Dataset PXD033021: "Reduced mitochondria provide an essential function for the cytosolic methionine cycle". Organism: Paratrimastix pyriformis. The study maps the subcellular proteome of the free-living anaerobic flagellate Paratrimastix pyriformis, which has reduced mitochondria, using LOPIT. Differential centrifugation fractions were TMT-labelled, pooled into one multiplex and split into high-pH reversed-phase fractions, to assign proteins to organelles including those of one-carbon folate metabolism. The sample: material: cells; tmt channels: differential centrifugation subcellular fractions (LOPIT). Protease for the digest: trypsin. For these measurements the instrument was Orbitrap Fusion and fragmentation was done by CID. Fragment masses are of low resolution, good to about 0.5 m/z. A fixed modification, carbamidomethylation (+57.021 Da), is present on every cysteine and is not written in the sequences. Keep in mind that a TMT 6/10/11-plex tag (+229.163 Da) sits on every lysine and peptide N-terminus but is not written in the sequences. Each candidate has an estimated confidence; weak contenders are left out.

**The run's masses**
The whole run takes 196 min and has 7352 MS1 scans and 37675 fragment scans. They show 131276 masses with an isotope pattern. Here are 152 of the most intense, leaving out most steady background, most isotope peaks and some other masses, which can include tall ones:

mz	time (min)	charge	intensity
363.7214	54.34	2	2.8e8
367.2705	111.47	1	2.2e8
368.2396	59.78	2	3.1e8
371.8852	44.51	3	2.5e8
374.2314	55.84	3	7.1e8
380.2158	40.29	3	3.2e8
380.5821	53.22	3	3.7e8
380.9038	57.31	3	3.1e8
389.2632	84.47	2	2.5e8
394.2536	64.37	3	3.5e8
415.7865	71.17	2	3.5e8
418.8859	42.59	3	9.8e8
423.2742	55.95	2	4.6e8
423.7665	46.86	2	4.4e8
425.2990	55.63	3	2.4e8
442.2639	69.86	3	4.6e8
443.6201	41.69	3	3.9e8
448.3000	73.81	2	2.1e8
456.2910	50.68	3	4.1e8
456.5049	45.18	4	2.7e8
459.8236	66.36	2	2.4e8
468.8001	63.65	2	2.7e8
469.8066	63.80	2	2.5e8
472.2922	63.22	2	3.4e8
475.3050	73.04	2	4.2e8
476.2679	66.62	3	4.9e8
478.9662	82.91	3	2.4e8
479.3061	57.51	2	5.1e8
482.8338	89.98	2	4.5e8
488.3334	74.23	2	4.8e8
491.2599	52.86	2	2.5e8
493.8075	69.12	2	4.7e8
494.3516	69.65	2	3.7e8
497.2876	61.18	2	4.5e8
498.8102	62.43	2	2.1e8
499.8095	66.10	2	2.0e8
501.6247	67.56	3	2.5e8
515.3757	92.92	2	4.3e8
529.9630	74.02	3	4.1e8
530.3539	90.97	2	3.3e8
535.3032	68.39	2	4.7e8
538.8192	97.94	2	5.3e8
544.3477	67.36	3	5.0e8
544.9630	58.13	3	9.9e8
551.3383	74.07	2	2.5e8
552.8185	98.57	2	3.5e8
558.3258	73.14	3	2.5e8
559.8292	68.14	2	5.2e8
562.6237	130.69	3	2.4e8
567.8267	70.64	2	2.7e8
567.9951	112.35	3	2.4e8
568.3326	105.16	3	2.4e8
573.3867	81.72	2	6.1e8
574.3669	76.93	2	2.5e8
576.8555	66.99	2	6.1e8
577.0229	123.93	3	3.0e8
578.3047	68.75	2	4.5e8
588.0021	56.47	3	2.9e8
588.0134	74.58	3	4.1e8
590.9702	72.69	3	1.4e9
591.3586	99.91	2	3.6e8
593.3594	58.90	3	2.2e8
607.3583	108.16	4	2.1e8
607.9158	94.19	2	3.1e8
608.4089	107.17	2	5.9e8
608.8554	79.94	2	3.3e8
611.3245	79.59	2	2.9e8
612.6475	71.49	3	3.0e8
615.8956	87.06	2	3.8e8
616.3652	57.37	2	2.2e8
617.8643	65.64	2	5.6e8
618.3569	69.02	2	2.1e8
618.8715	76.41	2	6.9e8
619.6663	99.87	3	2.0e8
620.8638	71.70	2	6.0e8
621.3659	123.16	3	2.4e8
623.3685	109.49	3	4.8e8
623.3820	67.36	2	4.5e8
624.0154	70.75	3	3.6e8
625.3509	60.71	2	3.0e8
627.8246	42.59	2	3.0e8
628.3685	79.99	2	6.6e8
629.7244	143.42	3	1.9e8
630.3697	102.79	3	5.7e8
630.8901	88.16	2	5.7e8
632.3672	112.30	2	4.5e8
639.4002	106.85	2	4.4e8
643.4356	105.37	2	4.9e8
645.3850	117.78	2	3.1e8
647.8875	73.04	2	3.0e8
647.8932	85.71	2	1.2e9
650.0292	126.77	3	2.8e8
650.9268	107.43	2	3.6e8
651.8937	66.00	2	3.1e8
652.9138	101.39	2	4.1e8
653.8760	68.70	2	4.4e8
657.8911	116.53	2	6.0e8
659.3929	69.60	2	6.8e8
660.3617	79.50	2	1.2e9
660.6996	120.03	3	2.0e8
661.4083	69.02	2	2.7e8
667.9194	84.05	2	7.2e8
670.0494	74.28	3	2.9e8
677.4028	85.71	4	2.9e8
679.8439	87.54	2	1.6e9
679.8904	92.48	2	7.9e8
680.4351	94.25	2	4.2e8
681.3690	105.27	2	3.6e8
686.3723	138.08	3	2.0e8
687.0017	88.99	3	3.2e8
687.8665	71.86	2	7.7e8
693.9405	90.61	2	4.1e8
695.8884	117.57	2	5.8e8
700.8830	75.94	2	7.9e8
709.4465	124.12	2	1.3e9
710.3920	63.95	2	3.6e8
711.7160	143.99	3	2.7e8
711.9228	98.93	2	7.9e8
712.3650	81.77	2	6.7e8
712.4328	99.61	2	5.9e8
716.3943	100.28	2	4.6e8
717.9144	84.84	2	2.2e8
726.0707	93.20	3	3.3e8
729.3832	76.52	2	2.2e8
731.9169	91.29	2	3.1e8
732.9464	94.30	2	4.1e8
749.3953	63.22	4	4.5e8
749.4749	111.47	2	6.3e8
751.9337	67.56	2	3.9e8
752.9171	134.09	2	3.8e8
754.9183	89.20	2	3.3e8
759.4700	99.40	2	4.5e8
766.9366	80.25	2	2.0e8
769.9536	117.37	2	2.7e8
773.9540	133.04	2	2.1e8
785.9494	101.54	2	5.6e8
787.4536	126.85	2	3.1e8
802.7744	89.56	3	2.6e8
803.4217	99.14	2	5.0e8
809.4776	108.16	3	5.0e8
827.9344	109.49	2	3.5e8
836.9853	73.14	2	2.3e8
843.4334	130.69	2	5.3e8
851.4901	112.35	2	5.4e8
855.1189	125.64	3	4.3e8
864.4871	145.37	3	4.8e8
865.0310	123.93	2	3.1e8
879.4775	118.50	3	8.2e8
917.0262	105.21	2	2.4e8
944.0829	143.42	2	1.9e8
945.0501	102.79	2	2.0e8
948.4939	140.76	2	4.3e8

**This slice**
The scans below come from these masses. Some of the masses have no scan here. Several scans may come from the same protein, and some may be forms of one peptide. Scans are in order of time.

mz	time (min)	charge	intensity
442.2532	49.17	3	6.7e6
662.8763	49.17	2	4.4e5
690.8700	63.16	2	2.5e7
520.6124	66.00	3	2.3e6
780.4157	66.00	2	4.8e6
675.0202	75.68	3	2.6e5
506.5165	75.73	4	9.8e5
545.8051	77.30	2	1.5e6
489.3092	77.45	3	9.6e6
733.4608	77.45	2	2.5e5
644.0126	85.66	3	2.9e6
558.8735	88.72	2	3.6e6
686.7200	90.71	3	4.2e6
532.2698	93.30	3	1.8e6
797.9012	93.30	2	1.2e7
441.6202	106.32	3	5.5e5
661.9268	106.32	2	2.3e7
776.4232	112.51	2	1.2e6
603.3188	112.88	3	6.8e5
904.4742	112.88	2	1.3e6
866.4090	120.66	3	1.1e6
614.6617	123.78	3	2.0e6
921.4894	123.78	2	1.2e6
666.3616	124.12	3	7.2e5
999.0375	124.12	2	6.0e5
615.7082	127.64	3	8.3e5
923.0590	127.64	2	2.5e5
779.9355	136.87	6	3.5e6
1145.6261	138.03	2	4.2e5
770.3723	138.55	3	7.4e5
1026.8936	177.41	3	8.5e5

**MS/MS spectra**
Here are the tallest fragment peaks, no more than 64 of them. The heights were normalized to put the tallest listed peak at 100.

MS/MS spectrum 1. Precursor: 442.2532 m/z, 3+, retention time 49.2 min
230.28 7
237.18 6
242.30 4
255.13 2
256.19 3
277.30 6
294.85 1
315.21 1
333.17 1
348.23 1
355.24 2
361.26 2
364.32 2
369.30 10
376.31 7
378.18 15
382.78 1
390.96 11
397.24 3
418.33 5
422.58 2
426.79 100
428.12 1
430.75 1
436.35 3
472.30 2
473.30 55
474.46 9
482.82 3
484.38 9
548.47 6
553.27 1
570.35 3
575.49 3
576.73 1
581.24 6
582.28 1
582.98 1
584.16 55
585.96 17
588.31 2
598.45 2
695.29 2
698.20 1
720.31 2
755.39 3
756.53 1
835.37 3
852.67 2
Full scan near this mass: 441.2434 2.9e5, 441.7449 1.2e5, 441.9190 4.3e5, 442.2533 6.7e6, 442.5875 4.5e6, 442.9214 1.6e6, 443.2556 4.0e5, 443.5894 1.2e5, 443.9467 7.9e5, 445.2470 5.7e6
Leading candidate: MGYRDPK (99%)
From: Uncharacterized protein (PAPYR_6916, A0ABQ8ULB2)
Peak annotations: 237.18 y_2++; 369.30 b_4++; 376.31 y_1+; 418.33 b_2+; 426.79 b_5++; 436.35 precursor-H2O+++; 473.30 y_2+; 474.46 y_2+ iso1; 482.82 y_6++; 570.35 y_3-H2O+; 581.24 b_3+; 582.28 b_3+ iso1; 588.31 y_3+; 835.37 b_5-NH3+

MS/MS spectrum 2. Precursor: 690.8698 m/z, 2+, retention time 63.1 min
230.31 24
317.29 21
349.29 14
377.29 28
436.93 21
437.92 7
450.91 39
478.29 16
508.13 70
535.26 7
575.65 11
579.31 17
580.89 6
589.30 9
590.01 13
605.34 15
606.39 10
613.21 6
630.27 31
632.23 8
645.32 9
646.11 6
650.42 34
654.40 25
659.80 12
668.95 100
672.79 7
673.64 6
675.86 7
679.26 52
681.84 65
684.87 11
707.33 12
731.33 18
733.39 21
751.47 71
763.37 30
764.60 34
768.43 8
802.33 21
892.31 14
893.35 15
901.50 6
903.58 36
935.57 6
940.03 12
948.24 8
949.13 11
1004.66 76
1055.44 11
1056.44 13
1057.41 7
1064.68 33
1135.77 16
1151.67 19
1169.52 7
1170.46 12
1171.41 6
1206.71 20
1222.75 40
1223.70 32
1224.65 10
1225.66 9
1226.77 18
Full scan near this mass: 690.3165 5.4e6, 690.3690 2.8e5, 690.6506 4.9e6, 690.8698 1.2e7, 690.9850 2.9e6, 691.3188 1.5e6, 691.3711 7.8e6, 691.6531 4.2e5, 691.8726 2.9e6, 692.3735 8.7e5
Leading candidate: FTTATPSEAAR (99%)
From: Uncharacterized protein (PAPYR_6916, A0ABQ8ULB2)
Peak annotations: 317.29 y_3+; 349.29 a_1+; 377.29 b_1+; 478.29 b_2+; 579.31 b_3+; 613.21 y_6-NH3+; 630.27 y_6+; 650.42 b_4+; 681.84 precursor-H2O++; 731.33 y_7+; 733.39 b_5-H2O+; 751.47 b_5+; 802.33 y_8+; 903.58 y_9+; 935.57 b_7+; 1004.66 y_10+; 1064.68 b_8+; 1135.77 b_9+; 1206.71 b_10+

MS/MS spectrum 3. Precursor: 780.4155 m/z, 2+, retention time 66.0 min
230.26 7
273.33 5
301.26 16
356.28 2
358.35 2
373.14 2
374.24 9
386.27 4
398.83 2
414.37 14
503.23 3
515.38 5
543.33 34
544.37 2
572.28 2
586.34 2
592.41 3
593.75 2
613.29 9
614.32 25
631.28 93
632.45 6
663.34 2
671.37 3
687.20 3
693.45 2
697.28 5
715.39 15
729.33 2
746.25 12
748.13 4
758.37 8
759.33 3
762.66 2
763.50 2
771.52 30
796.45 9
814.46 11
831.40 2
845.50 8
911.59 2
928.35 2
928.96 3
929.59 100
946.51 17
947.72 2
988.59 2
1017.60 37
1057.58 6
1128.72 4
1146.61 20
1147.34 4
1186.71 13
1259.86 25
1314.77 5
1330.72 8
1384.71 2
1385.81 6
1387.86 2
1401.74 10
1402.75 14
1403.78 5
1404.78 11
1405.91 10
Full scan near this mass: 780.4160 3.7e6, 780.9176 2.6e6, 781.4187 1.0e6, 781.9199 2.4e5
Leading candidate: ALEATVDQEQAR (99%)
From: Uncharacterized protein (PAPYR_10120, A0ABQ8UCE1)
Peak annotations: 273.33 a_1+; 301.26 b_1+; 356.28 y_3-H2O+; 374.24 y_3+; 386.27 a_2+; 414.37 b_2+; 503.23 y_4+; 515.38 a_3+; 543.33 b_3+; 544.37 b_3+ iso1; 613.29 y_5-H2O+; 614.32 y_5-NH3+ or b_4+; 631.28 y_5+; 632.45 y_5+ iso1; 715.39 b_5+; 729.33 y_6-NH3+; 746.25 y_6+; 771.52 precursor-H2O++; 796.45 b_6-H2O+; 814.46 b_6+; 845.50 y_7+; 911.59 b_7-H2O+; 929.59 b_7+; 946.51 y_8+; 1017.60 y_9+; 1057.58 b_8+; 1128.72 y_10-H2O+; 1146.61 y_10+; 1186.71 b_9+; 1259.86 y_11+; 1314.77 b_10+; 1385.81 b_11+

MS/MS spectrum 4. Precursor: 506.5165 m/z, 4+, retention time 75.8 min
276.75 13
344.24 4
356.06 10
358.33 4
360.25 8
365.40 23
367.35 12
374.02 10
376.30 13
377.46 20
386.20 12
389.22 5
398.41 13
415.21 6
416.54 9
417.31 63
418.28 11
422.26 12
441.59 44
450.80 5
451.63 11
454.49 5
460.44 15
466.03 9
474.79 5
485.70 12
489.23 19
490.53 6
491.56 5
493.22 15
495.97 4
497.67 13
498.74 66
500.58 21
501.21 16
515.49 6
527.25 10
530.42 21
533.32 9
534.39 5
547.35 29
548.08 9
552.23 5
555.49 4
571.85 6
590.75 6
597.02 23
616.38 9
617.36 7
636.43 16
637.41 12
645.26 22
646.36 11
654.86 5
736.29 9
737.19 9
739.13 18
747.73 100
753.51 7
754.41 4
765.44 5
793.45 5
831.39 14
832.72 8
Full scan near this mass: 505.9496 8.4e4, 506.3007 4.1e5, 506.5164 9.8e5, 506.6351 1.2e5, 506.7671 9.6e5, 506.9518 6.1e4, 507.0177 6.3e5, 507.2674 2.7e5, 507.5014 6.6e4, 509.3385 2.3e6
Leading candidate: HANYQLHVWDIGGQR (99%)
From: ADP-ribosylation factor 1 (PAPYR_255, A0ABQ8UV91)
Peak annotations: 276.75 b_3++; 358.33 b_4++; 360.25 y_3+; 367.35 b_1+; 416.54 y_7++; 417.31 y_4+; 418.28 y_4+ iso1; 422.26 b_5++; 466.03 y_8++; 498.74 b_10+++; 530.42 y_5+; 597.02 b_8++; 645.26 y_6+; 646.36 y_6+ iso1; 654.86 y_11++; 747.73 b_10++; 793.45 y_13++; 831.39 y_7+; 832.72 b_12++

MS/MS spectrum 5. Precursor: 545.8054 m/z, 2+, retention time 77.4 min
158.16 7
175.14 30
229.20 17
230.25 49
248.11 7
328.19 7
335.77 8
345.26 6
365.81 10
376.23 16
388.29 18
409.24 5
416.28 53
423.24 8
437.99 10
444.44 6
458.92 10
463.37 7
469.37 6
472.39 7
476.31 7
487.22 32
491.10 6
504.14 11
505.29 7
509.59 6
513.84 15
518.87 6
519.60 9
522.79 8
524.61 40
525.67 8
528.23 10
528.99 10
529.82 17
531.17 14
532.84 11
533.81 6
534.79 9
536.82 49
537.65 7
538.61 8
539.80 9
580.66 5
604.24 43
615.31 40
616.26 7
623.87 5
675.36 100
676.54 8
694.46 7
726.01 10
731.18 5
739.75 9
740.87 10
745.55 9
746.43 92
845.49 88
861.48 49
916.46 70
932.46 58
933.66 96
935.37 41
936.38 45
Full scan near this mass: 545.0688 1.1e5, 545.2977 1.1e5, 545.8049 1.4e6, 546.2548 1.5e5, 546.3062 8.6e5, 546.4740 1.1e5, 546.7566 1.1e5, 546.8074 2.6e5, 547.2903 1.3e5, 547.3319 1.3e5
Leading candidate: WAGAMVAR (85%)
From: Uncharacterized protein (PAPYR_10120, A0ABQ8UCE1)
Peak annotations: 158.16 y_1-NH3+; 175.14 y_1+; 229.20 y_2-NH3+; 328.19 y_3-NH3+; 345.26 y_3+; 388.29 a_1+; 416.28 b_1+; 469.37 b_2-H2O+; 476.31 y_4+; 487.22 b_2+; 536.82 precursor-H2O++; 604.24 y_6+; 615.31 b_4+; 616.26 b_4+ iso1; 675.36 y_7+; 676.54 y_7+ iso1; 746.43 b_5+; 845.49 b_6+; 916.46 b_7+

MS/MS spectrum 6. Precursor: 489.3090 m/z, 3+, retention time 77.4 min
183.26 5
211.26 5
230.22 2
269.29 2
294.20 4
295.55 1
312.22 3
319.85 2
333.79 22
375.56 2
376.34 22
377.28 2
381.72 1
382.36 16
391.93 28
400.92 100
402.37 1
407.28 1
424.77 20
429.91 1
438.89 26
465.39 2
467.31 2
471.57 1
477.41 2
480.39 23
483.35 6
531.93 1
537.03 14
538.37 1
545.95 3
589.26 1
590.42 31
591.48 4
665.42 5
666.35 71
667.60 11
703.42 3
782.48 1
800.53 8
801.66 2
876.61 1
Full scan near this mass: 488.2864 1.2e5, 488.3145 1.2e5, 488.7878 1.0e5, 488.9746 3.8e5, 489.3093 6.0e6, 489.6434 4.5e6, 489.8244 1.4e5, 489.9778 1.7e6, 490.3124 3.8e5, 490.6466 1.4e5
Leading candidate: GHLEPLTIK (99%)
From: Cell division control protein 2 (PAPYR_7842, A0ABQ8UDE9)
Peak annotations: 269.29 b_3++; 333.79 b_4++; 376.34 y_1+; 377.28 y_1+ iso1; 382.36 b_5++; 391.93 y_5-H2O++; 400.92 y_5++; 438.89 b_6++; 480.39 b_7-H2O++; 483.35 precursor-H2O+++; 537.03 b_8-H2O++; 545.95 b_8++; 590.42 y_3+; 591.48 y_3+ iso1; 666.35 b_4+; 703.42 y_4+; 800.53 y_5+; 801.66 y_5+ iso1

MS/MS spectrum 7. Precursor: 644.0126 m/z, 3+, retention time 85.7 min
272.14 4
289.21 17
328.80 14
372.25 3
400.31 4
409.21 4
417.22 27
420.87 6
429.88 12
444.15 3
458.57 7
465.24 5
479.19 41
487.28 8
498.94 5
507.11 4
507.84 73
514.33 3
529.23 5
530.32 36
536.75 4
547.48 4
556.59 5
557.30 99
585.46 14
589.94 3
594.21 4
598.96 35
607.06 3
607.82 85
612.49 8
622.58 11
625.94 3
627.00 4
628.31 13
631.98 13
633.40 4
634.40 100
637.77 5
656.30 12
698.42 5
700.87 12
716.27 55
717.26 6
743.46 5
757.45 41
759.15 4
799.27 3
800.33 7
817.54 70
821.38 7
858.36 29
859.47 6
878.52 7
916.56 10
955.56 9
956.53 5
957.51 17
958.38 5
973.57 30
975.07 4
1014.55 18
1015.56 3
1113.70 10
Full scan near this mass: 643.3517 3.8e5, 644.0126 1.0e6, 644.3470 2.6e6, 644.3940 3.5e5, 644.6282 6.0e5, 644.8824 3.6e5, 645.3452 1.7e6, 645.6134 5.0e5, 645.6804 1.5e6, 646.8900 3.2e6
Leading candidate: VANAASDVGVTADIQNR (99%)
From: Uncharacterized protein (PAPYR_3380, A0ABQ8UUF4)
Peak annotations: 272.14 y_2-NH3+; 289.21 y_2+; 328.80 b_5++; 400.31 b_2+; 417.22 y_3+; 429.88 b_7++; 479.19 b_8++; 487.28 y_9++; 507.84 b_9++; 514.33 b_3+; 530.32 y_4+; 536.75 y_10++; 557.30 b_10++; 585.46 b_4+; 598.96 b_11-H2O++; 607.82 b_11++; 628.31 y_5-NH3+ or a_5+; 634.40 b_12-H2O++; 656.30 b_5+; 698.42 y_6-H2O+; 700.87 b_13++; 716.27 y_6+; 717.26 y_6+ iso1; 743.46 b_6+; 757.45 b_14++; 817.54 y_7+; 858.36 b_7+; 859.47 b_7+ iso1; 878.52 b_16++; 916.56 y_8+; 955.56 y_9-H2O+; 957.51 b_8+; 958.38 b_8+ iso1; 973.57 y_9+; 1014.55 b_9+; 1015.56 b_9+ iso1; 1113.70 b_10+

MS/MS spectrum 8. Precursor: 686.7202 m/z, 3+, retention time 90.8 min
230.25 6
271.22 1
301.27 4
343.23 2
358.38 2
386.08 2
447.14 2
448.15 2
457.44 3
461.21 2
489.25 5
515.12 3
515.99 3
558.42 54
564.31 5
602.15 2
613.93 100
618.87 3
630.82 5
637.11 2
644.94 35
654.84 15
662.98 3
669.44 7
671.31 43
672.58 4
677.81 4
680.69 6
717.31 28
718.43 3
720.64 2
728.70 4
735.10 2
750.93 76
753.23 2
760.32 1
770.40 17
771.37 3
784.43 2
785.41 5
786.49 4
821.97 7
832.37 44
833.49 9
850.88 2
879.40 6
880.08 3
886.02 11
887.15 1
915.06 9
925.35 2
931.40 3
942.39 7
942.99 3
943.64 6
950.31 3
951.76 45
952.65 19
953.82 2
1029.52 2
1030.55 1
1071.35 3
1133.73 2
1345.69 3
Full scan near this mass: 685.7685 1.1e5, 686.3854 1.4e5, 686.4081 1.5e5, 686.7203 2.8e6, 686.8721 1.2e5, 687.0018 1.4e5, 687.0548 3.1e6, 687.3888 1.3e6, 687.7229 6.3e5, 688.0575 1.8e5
Leading candidate: AGMIDDVKPDAAQLR (99%)
From: ATP binding protein (PAPYR_7876, A0ABQ8UEF1)
Peak annotations: 301.27 b_1+; 489.25 b_3+; 558.42 y_5+; 564.31 y_8++; 613.93 y_9++; 644.94 b_8++; 671.31 y_10++; 717.31 b_5+; 718.43 b_5+ iso1; 750.93 b_10++; 770.40 y_7+; 771.37 y_7+ iso1; 785.41 y_12++; 821.97 b_12++; 832.37 b_6+; 833.49 b_6+ iso1; 879.40 y_14++; 886.02 b_13++; 931.40 b_7+

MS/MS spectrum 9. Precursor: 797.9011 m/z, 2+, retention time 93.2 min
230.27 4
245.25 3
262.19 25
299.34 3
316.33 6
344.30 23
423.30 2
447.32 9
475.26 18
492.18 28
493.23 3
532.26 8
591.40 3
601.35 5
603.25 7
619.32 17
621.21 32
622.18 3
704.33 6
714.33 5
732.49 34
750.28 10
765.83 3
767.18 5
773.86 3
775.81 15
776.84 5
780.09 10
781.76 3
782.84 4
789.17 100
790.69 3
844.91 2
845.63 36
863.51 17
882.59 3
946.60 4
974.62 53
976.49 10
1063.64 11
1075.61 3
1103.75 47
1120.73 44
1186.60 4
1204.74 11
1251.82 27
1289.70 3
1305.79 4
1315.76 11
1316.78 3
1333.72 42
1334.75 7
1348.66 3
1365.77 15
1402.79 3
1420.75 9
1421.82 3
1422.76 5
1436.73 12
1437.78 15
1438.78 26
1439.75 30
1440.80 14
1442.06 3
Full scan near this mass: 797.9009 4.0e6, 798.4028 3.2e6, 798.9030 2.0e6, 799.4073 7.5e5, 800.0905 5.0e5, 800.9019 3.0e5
Leading candidate: NMGSLLEETESR (99%)
From: F-actin-capping protein subunit beta (PAPYR_4330, A0ABQ8UK54)
Peak annotations: 245.25 y_2-NH3+; 262.19 y_2+; 316.33 a_1+; 344.30 b_1+; 447.32 a_2+; 475.26 b_2+; 492.18 y_4+; 493.23 y_4+ iso1; 532.26 b_3+; 591.40 a_4+; 601.35 b_4-H2O+; 619.32 b_4+; 621.21 y_5+; 622.18 y_5+ iso1; 714.33 b_5-H2O+; 732.49 b_5+; 750.28 y_6+; 789.17 precursor-H2O++; 845.63 b_6+; 863.51 y_7+; 946.60 a_7+; 974.62 b_7+; 976.49 y_8+; 1063.64 y_9+; 1075.61 a_8+; 1103.75 b_8+; 1120.73 y_10+; 1186.60 b_9-H2O+; 1204.74 b_9+; 1251.82 y_11+; 1305.79 a_10+; 1315.76 b_10-H2O+; 1333.72 b_10+; 1334.75 b_10+ iso1; 1402.79 b_11-H2O+; 1420.75 b_11+; 1421.82 b_11+ iso1

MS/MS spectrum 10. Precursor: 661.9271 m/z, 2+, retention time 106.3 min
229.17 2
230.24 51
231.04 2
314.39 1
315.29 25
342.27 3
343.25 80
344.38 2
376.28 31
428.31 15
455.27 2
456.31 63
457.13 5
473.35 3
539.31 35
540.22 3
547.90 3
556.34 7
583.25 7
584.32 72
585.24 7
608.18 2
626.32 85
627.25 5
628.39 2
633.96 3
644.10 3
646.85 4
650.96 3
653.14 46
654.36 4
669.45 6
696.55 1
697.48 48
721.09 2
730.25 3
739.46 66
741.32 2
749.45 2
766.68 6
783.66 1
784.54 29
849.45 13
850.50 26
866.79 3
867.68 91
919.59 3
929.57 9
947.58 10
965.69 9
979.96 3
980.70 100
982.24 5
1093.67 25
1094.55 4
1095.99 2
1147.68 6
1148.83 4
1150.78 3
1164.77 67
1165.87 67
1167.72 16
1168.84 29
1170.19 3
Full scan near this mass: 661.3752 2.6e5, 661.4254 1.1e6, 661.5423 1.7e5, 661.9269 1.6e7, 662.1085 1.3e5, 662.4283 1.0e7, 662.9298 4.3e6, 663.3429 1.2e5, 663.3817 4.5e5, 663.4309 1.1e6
Leading candidate: LIQLSYK (99%)
From: Uncharacterized protein (PAPYR_6916, A0ABQ8ULB2)
Peak annotations: 315.29 a_1+; 343.25 b_1+; 376.28 y_1+; 428.31 a_2+; 456.31 b_2+; 457.13 b_2+ iso1; 539.31 y_2+; 540.22 y_2+ iso1; 556.34 a_3+; 584.32 b_3+; 585.24 b_3+ iso1; 626.32 y_3+; 627.25 y_3+ iso1; 653.14 precursor-H2O++; 669.45 a_4+; 697.48 b_4+; 739.46 y_4+; 784.54 b_5+; 849.45 y_5-H2O+; 850.50 y_5-NH3+; 867.68 y_5+; 919.59 a_6+; 929.57 b_6-H2O+; 947.58 b_6+; 980.70 y_6+

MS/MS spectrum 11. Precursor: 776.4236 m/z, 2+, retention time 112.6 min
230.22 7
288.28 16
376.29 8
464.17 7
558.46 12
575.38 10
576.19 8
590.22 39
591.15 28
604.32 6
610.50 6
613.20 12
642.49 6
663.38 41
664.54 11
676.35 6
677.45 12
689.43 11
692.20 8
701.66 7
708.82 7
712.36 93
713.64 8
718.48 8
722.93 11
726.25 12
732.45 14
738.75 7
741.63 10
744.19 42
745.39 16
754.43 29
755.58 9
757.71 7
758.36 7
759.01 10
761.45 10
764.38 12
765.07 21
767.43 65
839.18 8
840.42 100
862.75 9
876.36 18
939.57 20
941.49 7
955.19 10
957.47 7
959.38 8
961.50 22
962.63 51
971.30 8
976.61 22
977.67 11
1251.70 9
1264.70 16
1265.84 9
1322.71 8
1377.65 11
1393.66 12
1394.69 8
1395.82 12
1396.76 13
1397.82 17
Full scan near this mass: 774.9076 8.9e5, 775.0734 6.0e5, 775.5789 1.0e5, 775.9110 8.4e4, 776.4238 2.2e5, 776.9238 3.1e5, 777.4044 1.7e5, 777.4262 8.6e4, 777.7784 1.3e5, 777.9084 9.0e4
Leading candidate: AYFNDVPVELR (99%)
From: Cell division control protein 2 (PAPYR_7842, A0ABQ8UDE9)
Peak annotations: 288.28 y_2+; 712.36 y_6+; 767.43 precursor-H2O++; 840.42 b_5+; 939.57 b_6+; 941.49 y_8+; 1251.70 y_10+; 1264.70 b_9+; 1265.84 b_9+ iso1; 1377.65 b_10+

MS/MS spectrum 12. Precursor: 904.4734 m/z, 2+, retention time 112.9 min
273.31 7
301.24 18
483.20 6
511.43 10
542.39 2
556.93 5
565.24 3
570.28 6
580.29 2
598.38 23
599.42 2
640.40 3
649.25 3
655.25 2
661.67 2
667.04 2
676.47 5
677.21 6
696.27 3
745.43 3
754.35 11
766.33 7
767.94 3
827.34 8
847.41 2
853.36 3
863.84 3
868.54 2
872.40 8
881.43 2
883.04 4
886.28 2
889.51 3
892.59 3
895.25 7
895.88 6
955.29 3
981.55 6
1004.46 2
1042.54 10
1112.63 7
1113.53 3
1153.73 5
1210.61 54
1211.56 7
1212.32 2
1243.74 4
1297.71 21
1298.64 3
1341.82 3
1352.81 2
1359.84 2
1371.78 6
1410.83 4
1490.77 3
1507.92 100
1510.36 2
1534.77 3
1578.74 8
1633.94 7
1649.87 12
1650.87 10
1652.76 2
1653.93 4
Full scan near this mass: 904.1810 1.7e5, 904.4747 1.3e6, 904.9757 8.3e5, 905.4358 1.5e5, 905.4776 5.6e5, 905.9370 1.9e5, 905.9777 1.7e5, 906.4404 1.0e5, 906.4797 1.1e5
Leading candidate: APLSPASQMMQYVR (99%)
From: Uncharacterized protein (PAPYR_6916, A0ABQ8ULB2)
Peak annotations: 273.31 a_1+; 301.24 b_1+; 511.43 b_3+; 565.24 y_4+; 598.38 b_4+; 599.42 b_4+ iso1; 696.27 y_5+; 754.35 y_13++; 827.34 y_6+; 981.55 b_8+; 1042.54 y_8+; 1112.63 b_9+; 1210.61 y_10+; 1211.56 y_10+ iso1; 1243.74 b_10+; 1297.71 y_11+; 1298.64 y_11+ iso1; 1371.78 b_11+; 1410.83 y_12+; 1490.77 y_13-NH3+; 1507.92 y_13+; 1534.77 b_12+; 1633.94 b_13+

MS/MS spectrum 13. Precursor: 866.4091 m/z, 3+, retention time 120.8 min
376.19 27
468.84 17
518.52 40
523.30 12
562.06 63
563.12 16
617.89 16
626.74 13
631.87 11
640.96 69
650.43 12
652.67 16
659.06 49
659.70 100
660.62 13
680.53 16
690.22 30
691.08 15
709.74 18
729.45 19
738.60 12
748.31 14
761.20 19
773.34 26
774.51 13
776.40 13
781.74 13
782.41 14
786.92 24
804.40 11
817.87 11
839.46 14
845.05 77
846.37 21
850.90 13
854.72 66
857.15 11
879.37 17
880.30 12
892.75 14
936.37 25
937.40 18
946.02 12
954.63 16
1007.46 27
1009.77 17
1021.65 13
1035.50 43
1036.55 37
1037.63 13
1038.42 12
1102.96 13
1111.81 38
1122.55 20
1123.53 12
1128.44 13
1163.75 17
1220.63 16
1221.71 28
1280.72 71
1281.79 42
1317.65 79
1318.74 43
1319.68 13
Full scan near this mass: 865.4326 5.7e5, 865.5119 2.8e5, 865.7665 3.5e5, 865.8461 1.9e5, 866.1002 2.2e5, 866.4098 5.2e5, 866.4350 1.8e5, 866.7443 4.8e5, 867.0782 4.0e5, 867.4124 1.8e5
Leading candidate: GEQGFMGVSGTPGGVDMAQWGGSR (99%)
From: Nucleoporin protein Ndc1-Nup (PAPYR_6953, A0ABQ8UEA3)
Peak annotations: 376.19 y_4+; 562.06 y_5+ or b_9++; 640.96 b_11++; 659.70 y_13++; 680.53 b_12-H2O++; 690.22 y_6+; 691.08 y_6+ iso1; 709.74 y_14++; 738.60 y_15++; 748.31 b_5+; 761.20 y_7+; 781.74 y_16++; 786.92 b_15-H2O++; 879.37 b_6+; 880.30 b_6+ iso1; 936.37 b_7+; 937.40 b_7+ iso1; 954.63 b_18++; 1007.46 y_9+; 1035.50 b_8+; 1111.81 b_20++; 1122.55 b_9+; 1123.53 b_9+ iso1; 1220.63 y_12+; 1280.72 b_11+; 1281.79 b_11+ iso1; 1317.65 y_13+; 1318.74 y_13+ iso1

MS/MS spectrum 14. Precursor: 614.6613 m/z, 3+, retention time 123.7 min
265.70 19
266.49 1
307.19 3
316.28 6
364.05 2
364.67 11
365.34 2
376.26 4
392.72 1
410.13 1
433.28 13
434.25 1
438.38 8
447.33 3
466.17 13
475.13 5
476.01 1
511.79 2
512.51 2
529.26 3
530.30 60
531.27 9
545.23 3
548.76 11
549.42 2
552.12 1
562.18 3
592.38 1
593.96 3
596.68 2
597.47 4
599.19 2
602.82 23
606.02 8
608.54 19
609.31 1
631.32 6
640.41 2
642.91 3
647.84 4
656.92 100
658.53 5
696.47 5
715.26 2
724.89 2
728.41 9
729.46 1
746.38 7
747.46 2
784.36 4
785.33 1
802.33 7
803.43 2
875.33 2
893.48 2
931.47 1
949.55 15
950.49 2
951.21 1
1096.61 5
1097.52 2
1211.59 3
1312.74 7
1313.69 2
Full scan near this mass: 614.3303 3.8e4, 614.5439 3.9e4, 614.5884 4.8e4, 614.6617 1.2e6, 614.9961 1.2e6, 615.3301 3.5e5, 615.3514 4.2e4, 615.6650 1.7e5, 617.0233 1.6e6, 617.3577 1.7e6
Leading candidate: EADLGSFFDTPGK (99%)
From: Uncharacterized protein (PAPYR_3380, A0ABQ8UUF4)
Peak annotations: 265.70 y_3++; 316.28 y_4++; 376.26 y_1+; 433.28 y_2+; 434.25 y_2+ iso1; 447.33 y_6++; 466.17 b_7-H2O++; 475.13 b_7++; 511.79 y_7-H2O++; 530.30 y_3+; 531.27 y_3+ iso1; 545.23 b_3+; 548.76 b_8++; 597.47 b_9-H2O++; 631.32 y_4+; 647.84 b_10-H2O++; 656.92 b_10++; 658.53 b_4+; 696.47 b_11-H2O++; 728.41 y_5-H2O+; 729.46 y_5-H2O+ iso1; 746.38 y_5+; 747.46 y_5+ iso1; 784.36 b_6-H2O+; 785.33 b_6-H2O+ iso1; 802.33 b_6+; 803.43 b_6+ iso1; 893.48 y_6+; 949.55 b_7+; 950.49 b_7+ iso1; 1096.61 b_8+; 1097.52 b_8+ iso1; 1211.59 b_9+; 1312.74 b_10+; 1313.69 b_10+ iso1

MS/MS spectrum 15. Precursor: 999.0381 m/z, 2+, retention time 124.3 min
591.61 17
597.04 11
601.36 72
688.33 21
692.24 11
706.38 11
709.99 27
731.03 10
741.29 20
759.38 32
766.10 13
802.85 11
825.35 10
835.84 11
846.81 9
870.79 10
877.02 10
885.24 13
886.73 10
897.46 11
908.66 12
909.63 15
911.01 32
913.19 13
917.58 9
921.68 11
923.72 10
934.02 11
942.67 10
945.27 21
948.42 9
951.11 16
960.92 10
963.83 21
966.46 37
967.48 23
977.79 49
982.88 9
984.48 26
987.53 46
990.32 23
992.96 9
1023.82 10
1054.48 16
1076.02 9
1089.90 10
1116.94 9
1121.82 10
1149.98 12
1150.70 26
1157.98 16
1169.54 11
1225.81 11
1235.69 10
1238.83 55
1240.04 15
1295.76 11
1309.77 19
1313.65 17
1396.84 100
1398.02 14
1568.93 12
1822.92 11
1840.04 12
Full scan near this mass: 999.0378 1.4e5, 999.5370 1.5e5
Leading candidate: AQGDSAPSPAALWVEIR (99%)
From: Nucleoporin protein Ndc1-Nup (PAPYR_6953, A0ABQ8UEA3)
Peak annotations: 601.36 b_4+; 688.33 b_5+; 759.38 b_6+; 990.32 precursor-H2O++; 1238.83 y_11+; 1295.76 b_12+; 1309.77 y_12+; 1396.84 y_13+; 1398.02 y_13+ iso1; 1568.93 y_15+; 1822.92 b_16+

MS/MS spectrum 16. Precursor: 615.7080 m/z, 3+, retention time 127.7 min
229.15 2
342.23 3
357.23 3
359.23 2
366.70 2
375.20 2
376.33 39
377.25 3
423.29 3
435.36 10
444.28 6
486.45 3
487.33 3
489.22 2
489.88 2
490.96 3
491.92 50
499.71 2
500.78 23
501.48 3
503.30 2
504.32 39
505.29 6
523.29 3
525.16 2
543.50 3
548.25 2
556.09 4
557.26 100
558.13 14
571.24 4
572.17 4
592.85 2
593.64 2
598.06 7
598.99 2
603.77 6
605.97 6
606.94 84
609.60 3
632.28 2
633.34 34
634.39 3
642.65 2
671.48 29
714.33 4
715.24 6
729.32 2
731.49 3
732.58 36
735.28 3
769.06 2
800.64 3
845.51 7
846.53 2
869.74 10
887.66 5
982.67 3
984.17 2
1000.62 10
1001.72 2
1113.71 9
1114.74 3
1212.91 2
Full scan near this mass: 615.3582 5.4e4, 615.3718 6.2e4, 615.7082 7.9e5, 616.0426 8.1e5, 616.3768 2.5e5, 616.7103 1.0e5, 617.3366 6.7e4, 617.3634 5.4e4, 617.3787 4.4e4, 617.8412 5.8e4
Leading candidate: ELVSAASLIVEQK (99%)
From: Glucosamine 6-phosphate N-acetyltransferase (PAPYR_4182, A0ABQ8UQG8)
Peak annotations: 359.23 b_1+; 376.33 y_1+; 377.25 y_1+ iso1; 423.29 y_5++; 435.36 b_7-H2O++; 486.45 y_2-H2O+; 491.92 b_8-H2O++; 500.78 b_8++; 504.32 y_2+; 505.29 y_2+ iso1; 523.29 y_7++; 543.50 a_3+; 557.26 b_9++; 606.94 b_10++; 633.34 y_3+; 634.39 y_3+ iso1; 671.48 b_11++; 732.58 y_4+; 800.64 b_6+; 845.51 y_5+; 846.53 y_5+ iso1; 887.66 b_7+; 982.67 b_8-H2O+; 1000.62 b_8+; 1001.72 b_8+ iso1; 1113.71 b_9+; 1114.74 b_9+ iso1

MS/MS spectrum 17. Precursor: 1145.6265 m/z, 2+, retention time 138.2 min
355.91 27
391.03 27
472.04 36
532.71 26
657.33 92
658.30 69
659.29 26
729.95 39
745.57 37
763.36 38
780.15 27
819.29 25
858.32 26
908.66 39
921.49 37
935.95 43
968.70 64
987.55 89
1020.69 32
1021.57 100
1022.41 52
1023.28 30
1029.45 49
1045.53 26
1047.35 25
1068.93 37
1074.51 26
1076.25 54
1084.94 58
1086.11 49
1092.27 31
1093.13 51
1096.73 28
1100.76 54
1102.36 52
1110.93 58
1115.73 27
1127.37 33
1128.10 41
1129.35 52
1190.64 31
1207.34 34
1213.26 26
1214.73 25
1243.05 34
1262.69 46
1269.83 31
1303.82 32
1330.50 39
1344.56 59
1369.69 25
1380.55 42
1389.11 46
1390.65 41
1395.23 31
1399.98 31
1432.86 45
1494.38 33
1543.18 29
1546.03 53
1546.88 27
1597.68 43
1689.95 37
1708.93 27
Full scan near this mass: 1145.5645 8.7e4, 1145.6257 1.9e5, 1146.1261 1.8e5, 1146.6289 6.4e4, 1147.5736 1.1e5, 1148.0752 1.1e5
Leading candidate: LEESGLELNSLLEEEK (99%)
From: ADP-ribosylation factor 1 (PAPYR_255, A0ABQ8UV91)
Peak annotations: 745.57 b_5+; 763.36 y_4+; 858.32 b_6+; 987.55 b_7+; 1100.76 b_8+; 1190.64 y_8+; 1214.73 b_9+; 1303.82 y_9+; 1432.86 y_10+; 1546.03 y_11+; 1546.88 y_11+ iso1; 1689.95 y_13+

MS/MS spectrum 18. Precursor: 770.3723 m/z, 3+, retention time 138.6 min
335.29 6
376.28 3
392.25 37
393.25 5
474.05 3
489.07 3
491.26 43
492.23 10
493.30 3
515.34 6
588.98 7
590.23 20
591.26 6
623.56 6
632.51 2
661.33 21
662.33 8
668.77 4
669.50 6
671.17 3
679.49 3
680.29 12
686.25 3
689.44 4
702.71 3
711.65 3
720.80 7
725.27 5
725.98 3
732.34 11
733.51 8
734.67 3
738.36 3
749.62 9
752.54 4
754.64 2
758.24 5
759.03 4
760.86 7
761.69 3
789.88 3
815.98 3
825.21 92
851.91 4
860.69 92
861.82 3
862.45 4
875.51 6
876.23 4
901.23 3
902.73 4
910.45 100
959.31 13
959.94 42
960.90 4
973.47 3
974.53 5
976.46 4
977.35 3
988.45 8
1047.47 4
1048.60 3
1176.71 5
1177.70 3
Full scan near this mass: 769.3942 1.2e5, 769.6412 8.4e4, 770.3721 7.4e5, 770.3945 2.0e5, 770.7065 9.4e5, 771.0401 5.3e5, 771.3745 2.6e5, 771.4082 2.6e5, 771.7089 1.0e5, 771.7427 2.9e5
Leading candidate: AWDSWTAECLQAAVVGCR (99%)
From: Uncharacterized protein (PAPYR_10120, A0ABQ8UCE1)
Peak annotations: 335.29 y_2+; 392.25 y_3+; 393.25 y_3+ iso1; 491.26 y_4+; 492.23 y_4+ iso1; 590.23 y_5+; 591.26 y_5+ iso1; 661.33 y_6+; 662.33 y_6+ iso1; 689.44 b_4+; 732.34 y_7+; 825.21 b_12++; 860.69 b_13++ or y_8+; 875.51 b_5+; 959.94 b_15++; 973.47 y_9+; 976.46 b_6+; 977.35 b_6+ iso1; 1047.47 b_7+; 1048.60 b_7+ iso1; 1176.71 b_8+; 1177.70 b_8+ iso1

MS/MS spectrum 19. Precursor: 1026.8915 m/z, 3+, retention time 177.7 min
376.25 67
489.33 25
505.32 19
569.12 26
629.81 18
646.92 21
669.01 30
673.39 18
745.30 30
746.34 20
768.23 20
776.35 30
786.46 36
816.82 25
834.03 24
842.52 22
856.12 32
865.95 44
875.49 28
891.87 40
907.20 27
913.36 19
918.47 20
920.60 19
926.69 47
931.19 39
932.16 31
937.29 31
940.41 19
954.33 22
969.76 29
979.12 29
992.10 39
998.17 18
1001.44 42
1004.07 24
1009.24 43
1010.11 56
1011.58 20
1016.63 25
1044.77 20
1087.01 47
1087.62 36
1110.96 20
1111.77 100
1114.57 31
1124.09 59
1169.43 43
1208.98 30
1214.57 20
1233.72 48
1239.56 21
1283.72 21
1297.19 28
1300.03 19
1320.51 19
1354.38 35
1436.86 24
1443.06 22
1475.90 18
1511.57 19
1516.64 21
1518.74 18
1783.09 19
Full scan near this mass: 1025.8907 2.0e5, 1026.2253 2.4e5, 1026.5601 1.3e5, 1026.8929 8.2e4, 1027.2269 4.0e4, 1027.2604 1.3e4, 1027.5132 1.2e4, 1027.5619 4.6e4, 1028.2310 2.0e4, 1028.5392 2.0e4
Leading candidate: unknown

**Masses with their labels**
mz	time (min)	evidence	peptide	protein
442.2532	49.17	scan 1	MGYRDPK	Uncharacterized protein (A0ABQ8ULB2)
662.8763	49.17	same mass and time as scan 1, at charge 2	MGYRDPK	Uncharacterized protein (A0ABQ8ULB2)
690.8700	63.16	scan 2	FTTATPSEAAR	Uncharacterized protein (A0ABQ8ULB2)
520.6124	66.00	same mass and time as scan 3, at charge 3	ALEATVDQEQAR	Uncharacterized protein (A0ABQ8UCE1)
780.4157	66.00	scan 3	ALEATVDQEQAR	Uncharacterized protein (A0ABQ8UCE1)
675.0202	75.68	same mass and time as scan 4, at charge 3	HANYQLHVWDIGGQR	ADP-ribosylation factor 1 (A0ABQ8UV91)
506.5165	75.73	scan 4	HANYQLHVWDIGGQR	ADP-ribosylation factor 1 (A0ABQ8UV91)
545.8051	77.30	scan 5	WAGAMVAR	Uncharacterized protein (A0ABQ8UCE1)
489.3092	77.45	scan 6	GHLEPLTIK	Cell division control protein 2 (A0ABQ8UDE9)
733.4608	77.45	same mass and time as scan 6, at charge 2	GHLEPLTIK	Cell division control protein 2 (A0ABQ8UDE9)
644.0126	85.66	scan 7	VANAASDVGVTADIQNR	Uncharacterized protein (A0ABQ8UUF4)
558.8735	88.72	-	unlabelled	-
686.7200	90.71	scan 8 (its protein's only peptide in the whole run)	AGMIDDVKPDAAQLR	ATP binding protein (A0ABQ8UEF1) (rests on one peptide)
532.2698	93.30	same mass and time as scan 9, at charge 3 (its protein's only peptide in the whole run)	NMGSLLEETESR	F-actin-capping protein subunit beta (A0ABQ8UK54) (rests on one peptide)
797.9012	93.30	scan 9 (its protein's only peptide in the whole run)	NMGSLLEETESR	F-actin-capping protein subunit beta (A0ABQ8UK54) (rests on one peptide)
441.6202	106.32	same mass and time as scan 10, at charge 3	LIQLSYK	Uncharacterized protein (A0ABQ8ULB2)
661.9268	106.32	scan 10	LIQLSYK	Uncharacterized protein (A0ABQ8ULB2)
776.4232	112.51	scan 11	AYFNDVPVELR	Cell division control protein 2 (A0ABQ8UDE9)
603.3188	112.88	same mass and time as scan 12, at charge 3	APLSPASQMMQYVR	Uncharacterized protein (A0ABQ8ULB2)
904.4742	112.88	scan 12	APLSPASQMMQYVR	Uncharacterized protein (A0ABQ8ULB2)
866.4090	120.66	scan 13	GEQGFMGVSGTPGGVDMAQWGGSR	Nucleoporin protein Ndc1-Nup (A0ABQ8UEA3)
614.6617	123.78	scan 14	EADLGSFFDTPGK	Uncharacterized protein (A0ABQ8UUF4)
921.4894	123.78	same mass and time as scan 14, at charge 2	EADLGSFFDTPGK	Uncharacterized protein (A0ABQ8UUF4)
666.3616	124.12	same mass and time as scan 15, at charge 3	AQGDSAPSPAALWVEIR	Nucleoporin protein Ndc1-Nup (A0ABQ8UEA3)
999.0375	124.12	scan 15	AQGDSAPSPAALWVEIR	Nucleoporin protein Ndc1-Nup (A0ABQ8UEA3)
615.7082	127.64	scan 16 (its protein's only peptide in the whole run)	ELVSAASLIVEQK	Glucosamine 6-phosphate N-acetyltransferase (A0ABQ8UQG8) (rests on one peptide)
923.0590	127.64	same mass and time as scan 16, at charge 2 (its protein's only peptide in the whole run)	ELVSAASLIVEQK	Glucosamine 6-phosphate N-acetyltransferase (A0ABQ8UQG8) (rests on one peptide)
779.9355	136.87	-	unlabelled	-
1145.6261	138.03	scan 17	LEESGLELNSLLEEEK	ADP-ribosylation factor 1 (A0ABQ8UV91)
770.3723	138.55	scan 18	AWDSWTAECLQAAVVGCR	Uncharacterized protein (A0ABQ8UCE1)
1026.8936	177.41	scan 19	unlabelled	-

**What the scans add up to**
- Scans 1, 2, 10 and 12: 4 peptides of Uncharacterized protein (PAPYR_6916, A0ABQ8ULB2). These scans cover residues 20-26, 44-50, 152-162 and 194-207 of its 384 residues.
- Scans 3, 5 and 18: 3 peptides of Uncharacterized protein (PAPYR_10120, A0ABQ8UCE1). These scans cover residues 237-244, 399-416 and 505-516 of its 633 residues.
- Scans 4 and 17: 2 peptides of ADP-ribosylation factor 1 (PAPYR_255, A0ABQ8UV91). These scans cover residues 57-71 and 99-114 of its 177 residues.
- Scans 6 and 11: 2 peptides of Cell division control protein 2 (PAPYR_7842, A0ABQ8UDE9). These scans cover residues 175-183 and 363-373 of its 382 residues.
- Scans 7 and 14: 2 peptides of Uncharacterized protein (PAPYR_3380, A0ABQ8UUF4). These scans cover residues 439-451 and 857-873 of its 893 residues.
- Scans 13 and 15: 2 peptides of Nucleoporin protein Ndc1-Nup (PAPYR_6953, A0ABQ8UEA3). These scans cover residues 2-18 and 603-626 of its 922 residues.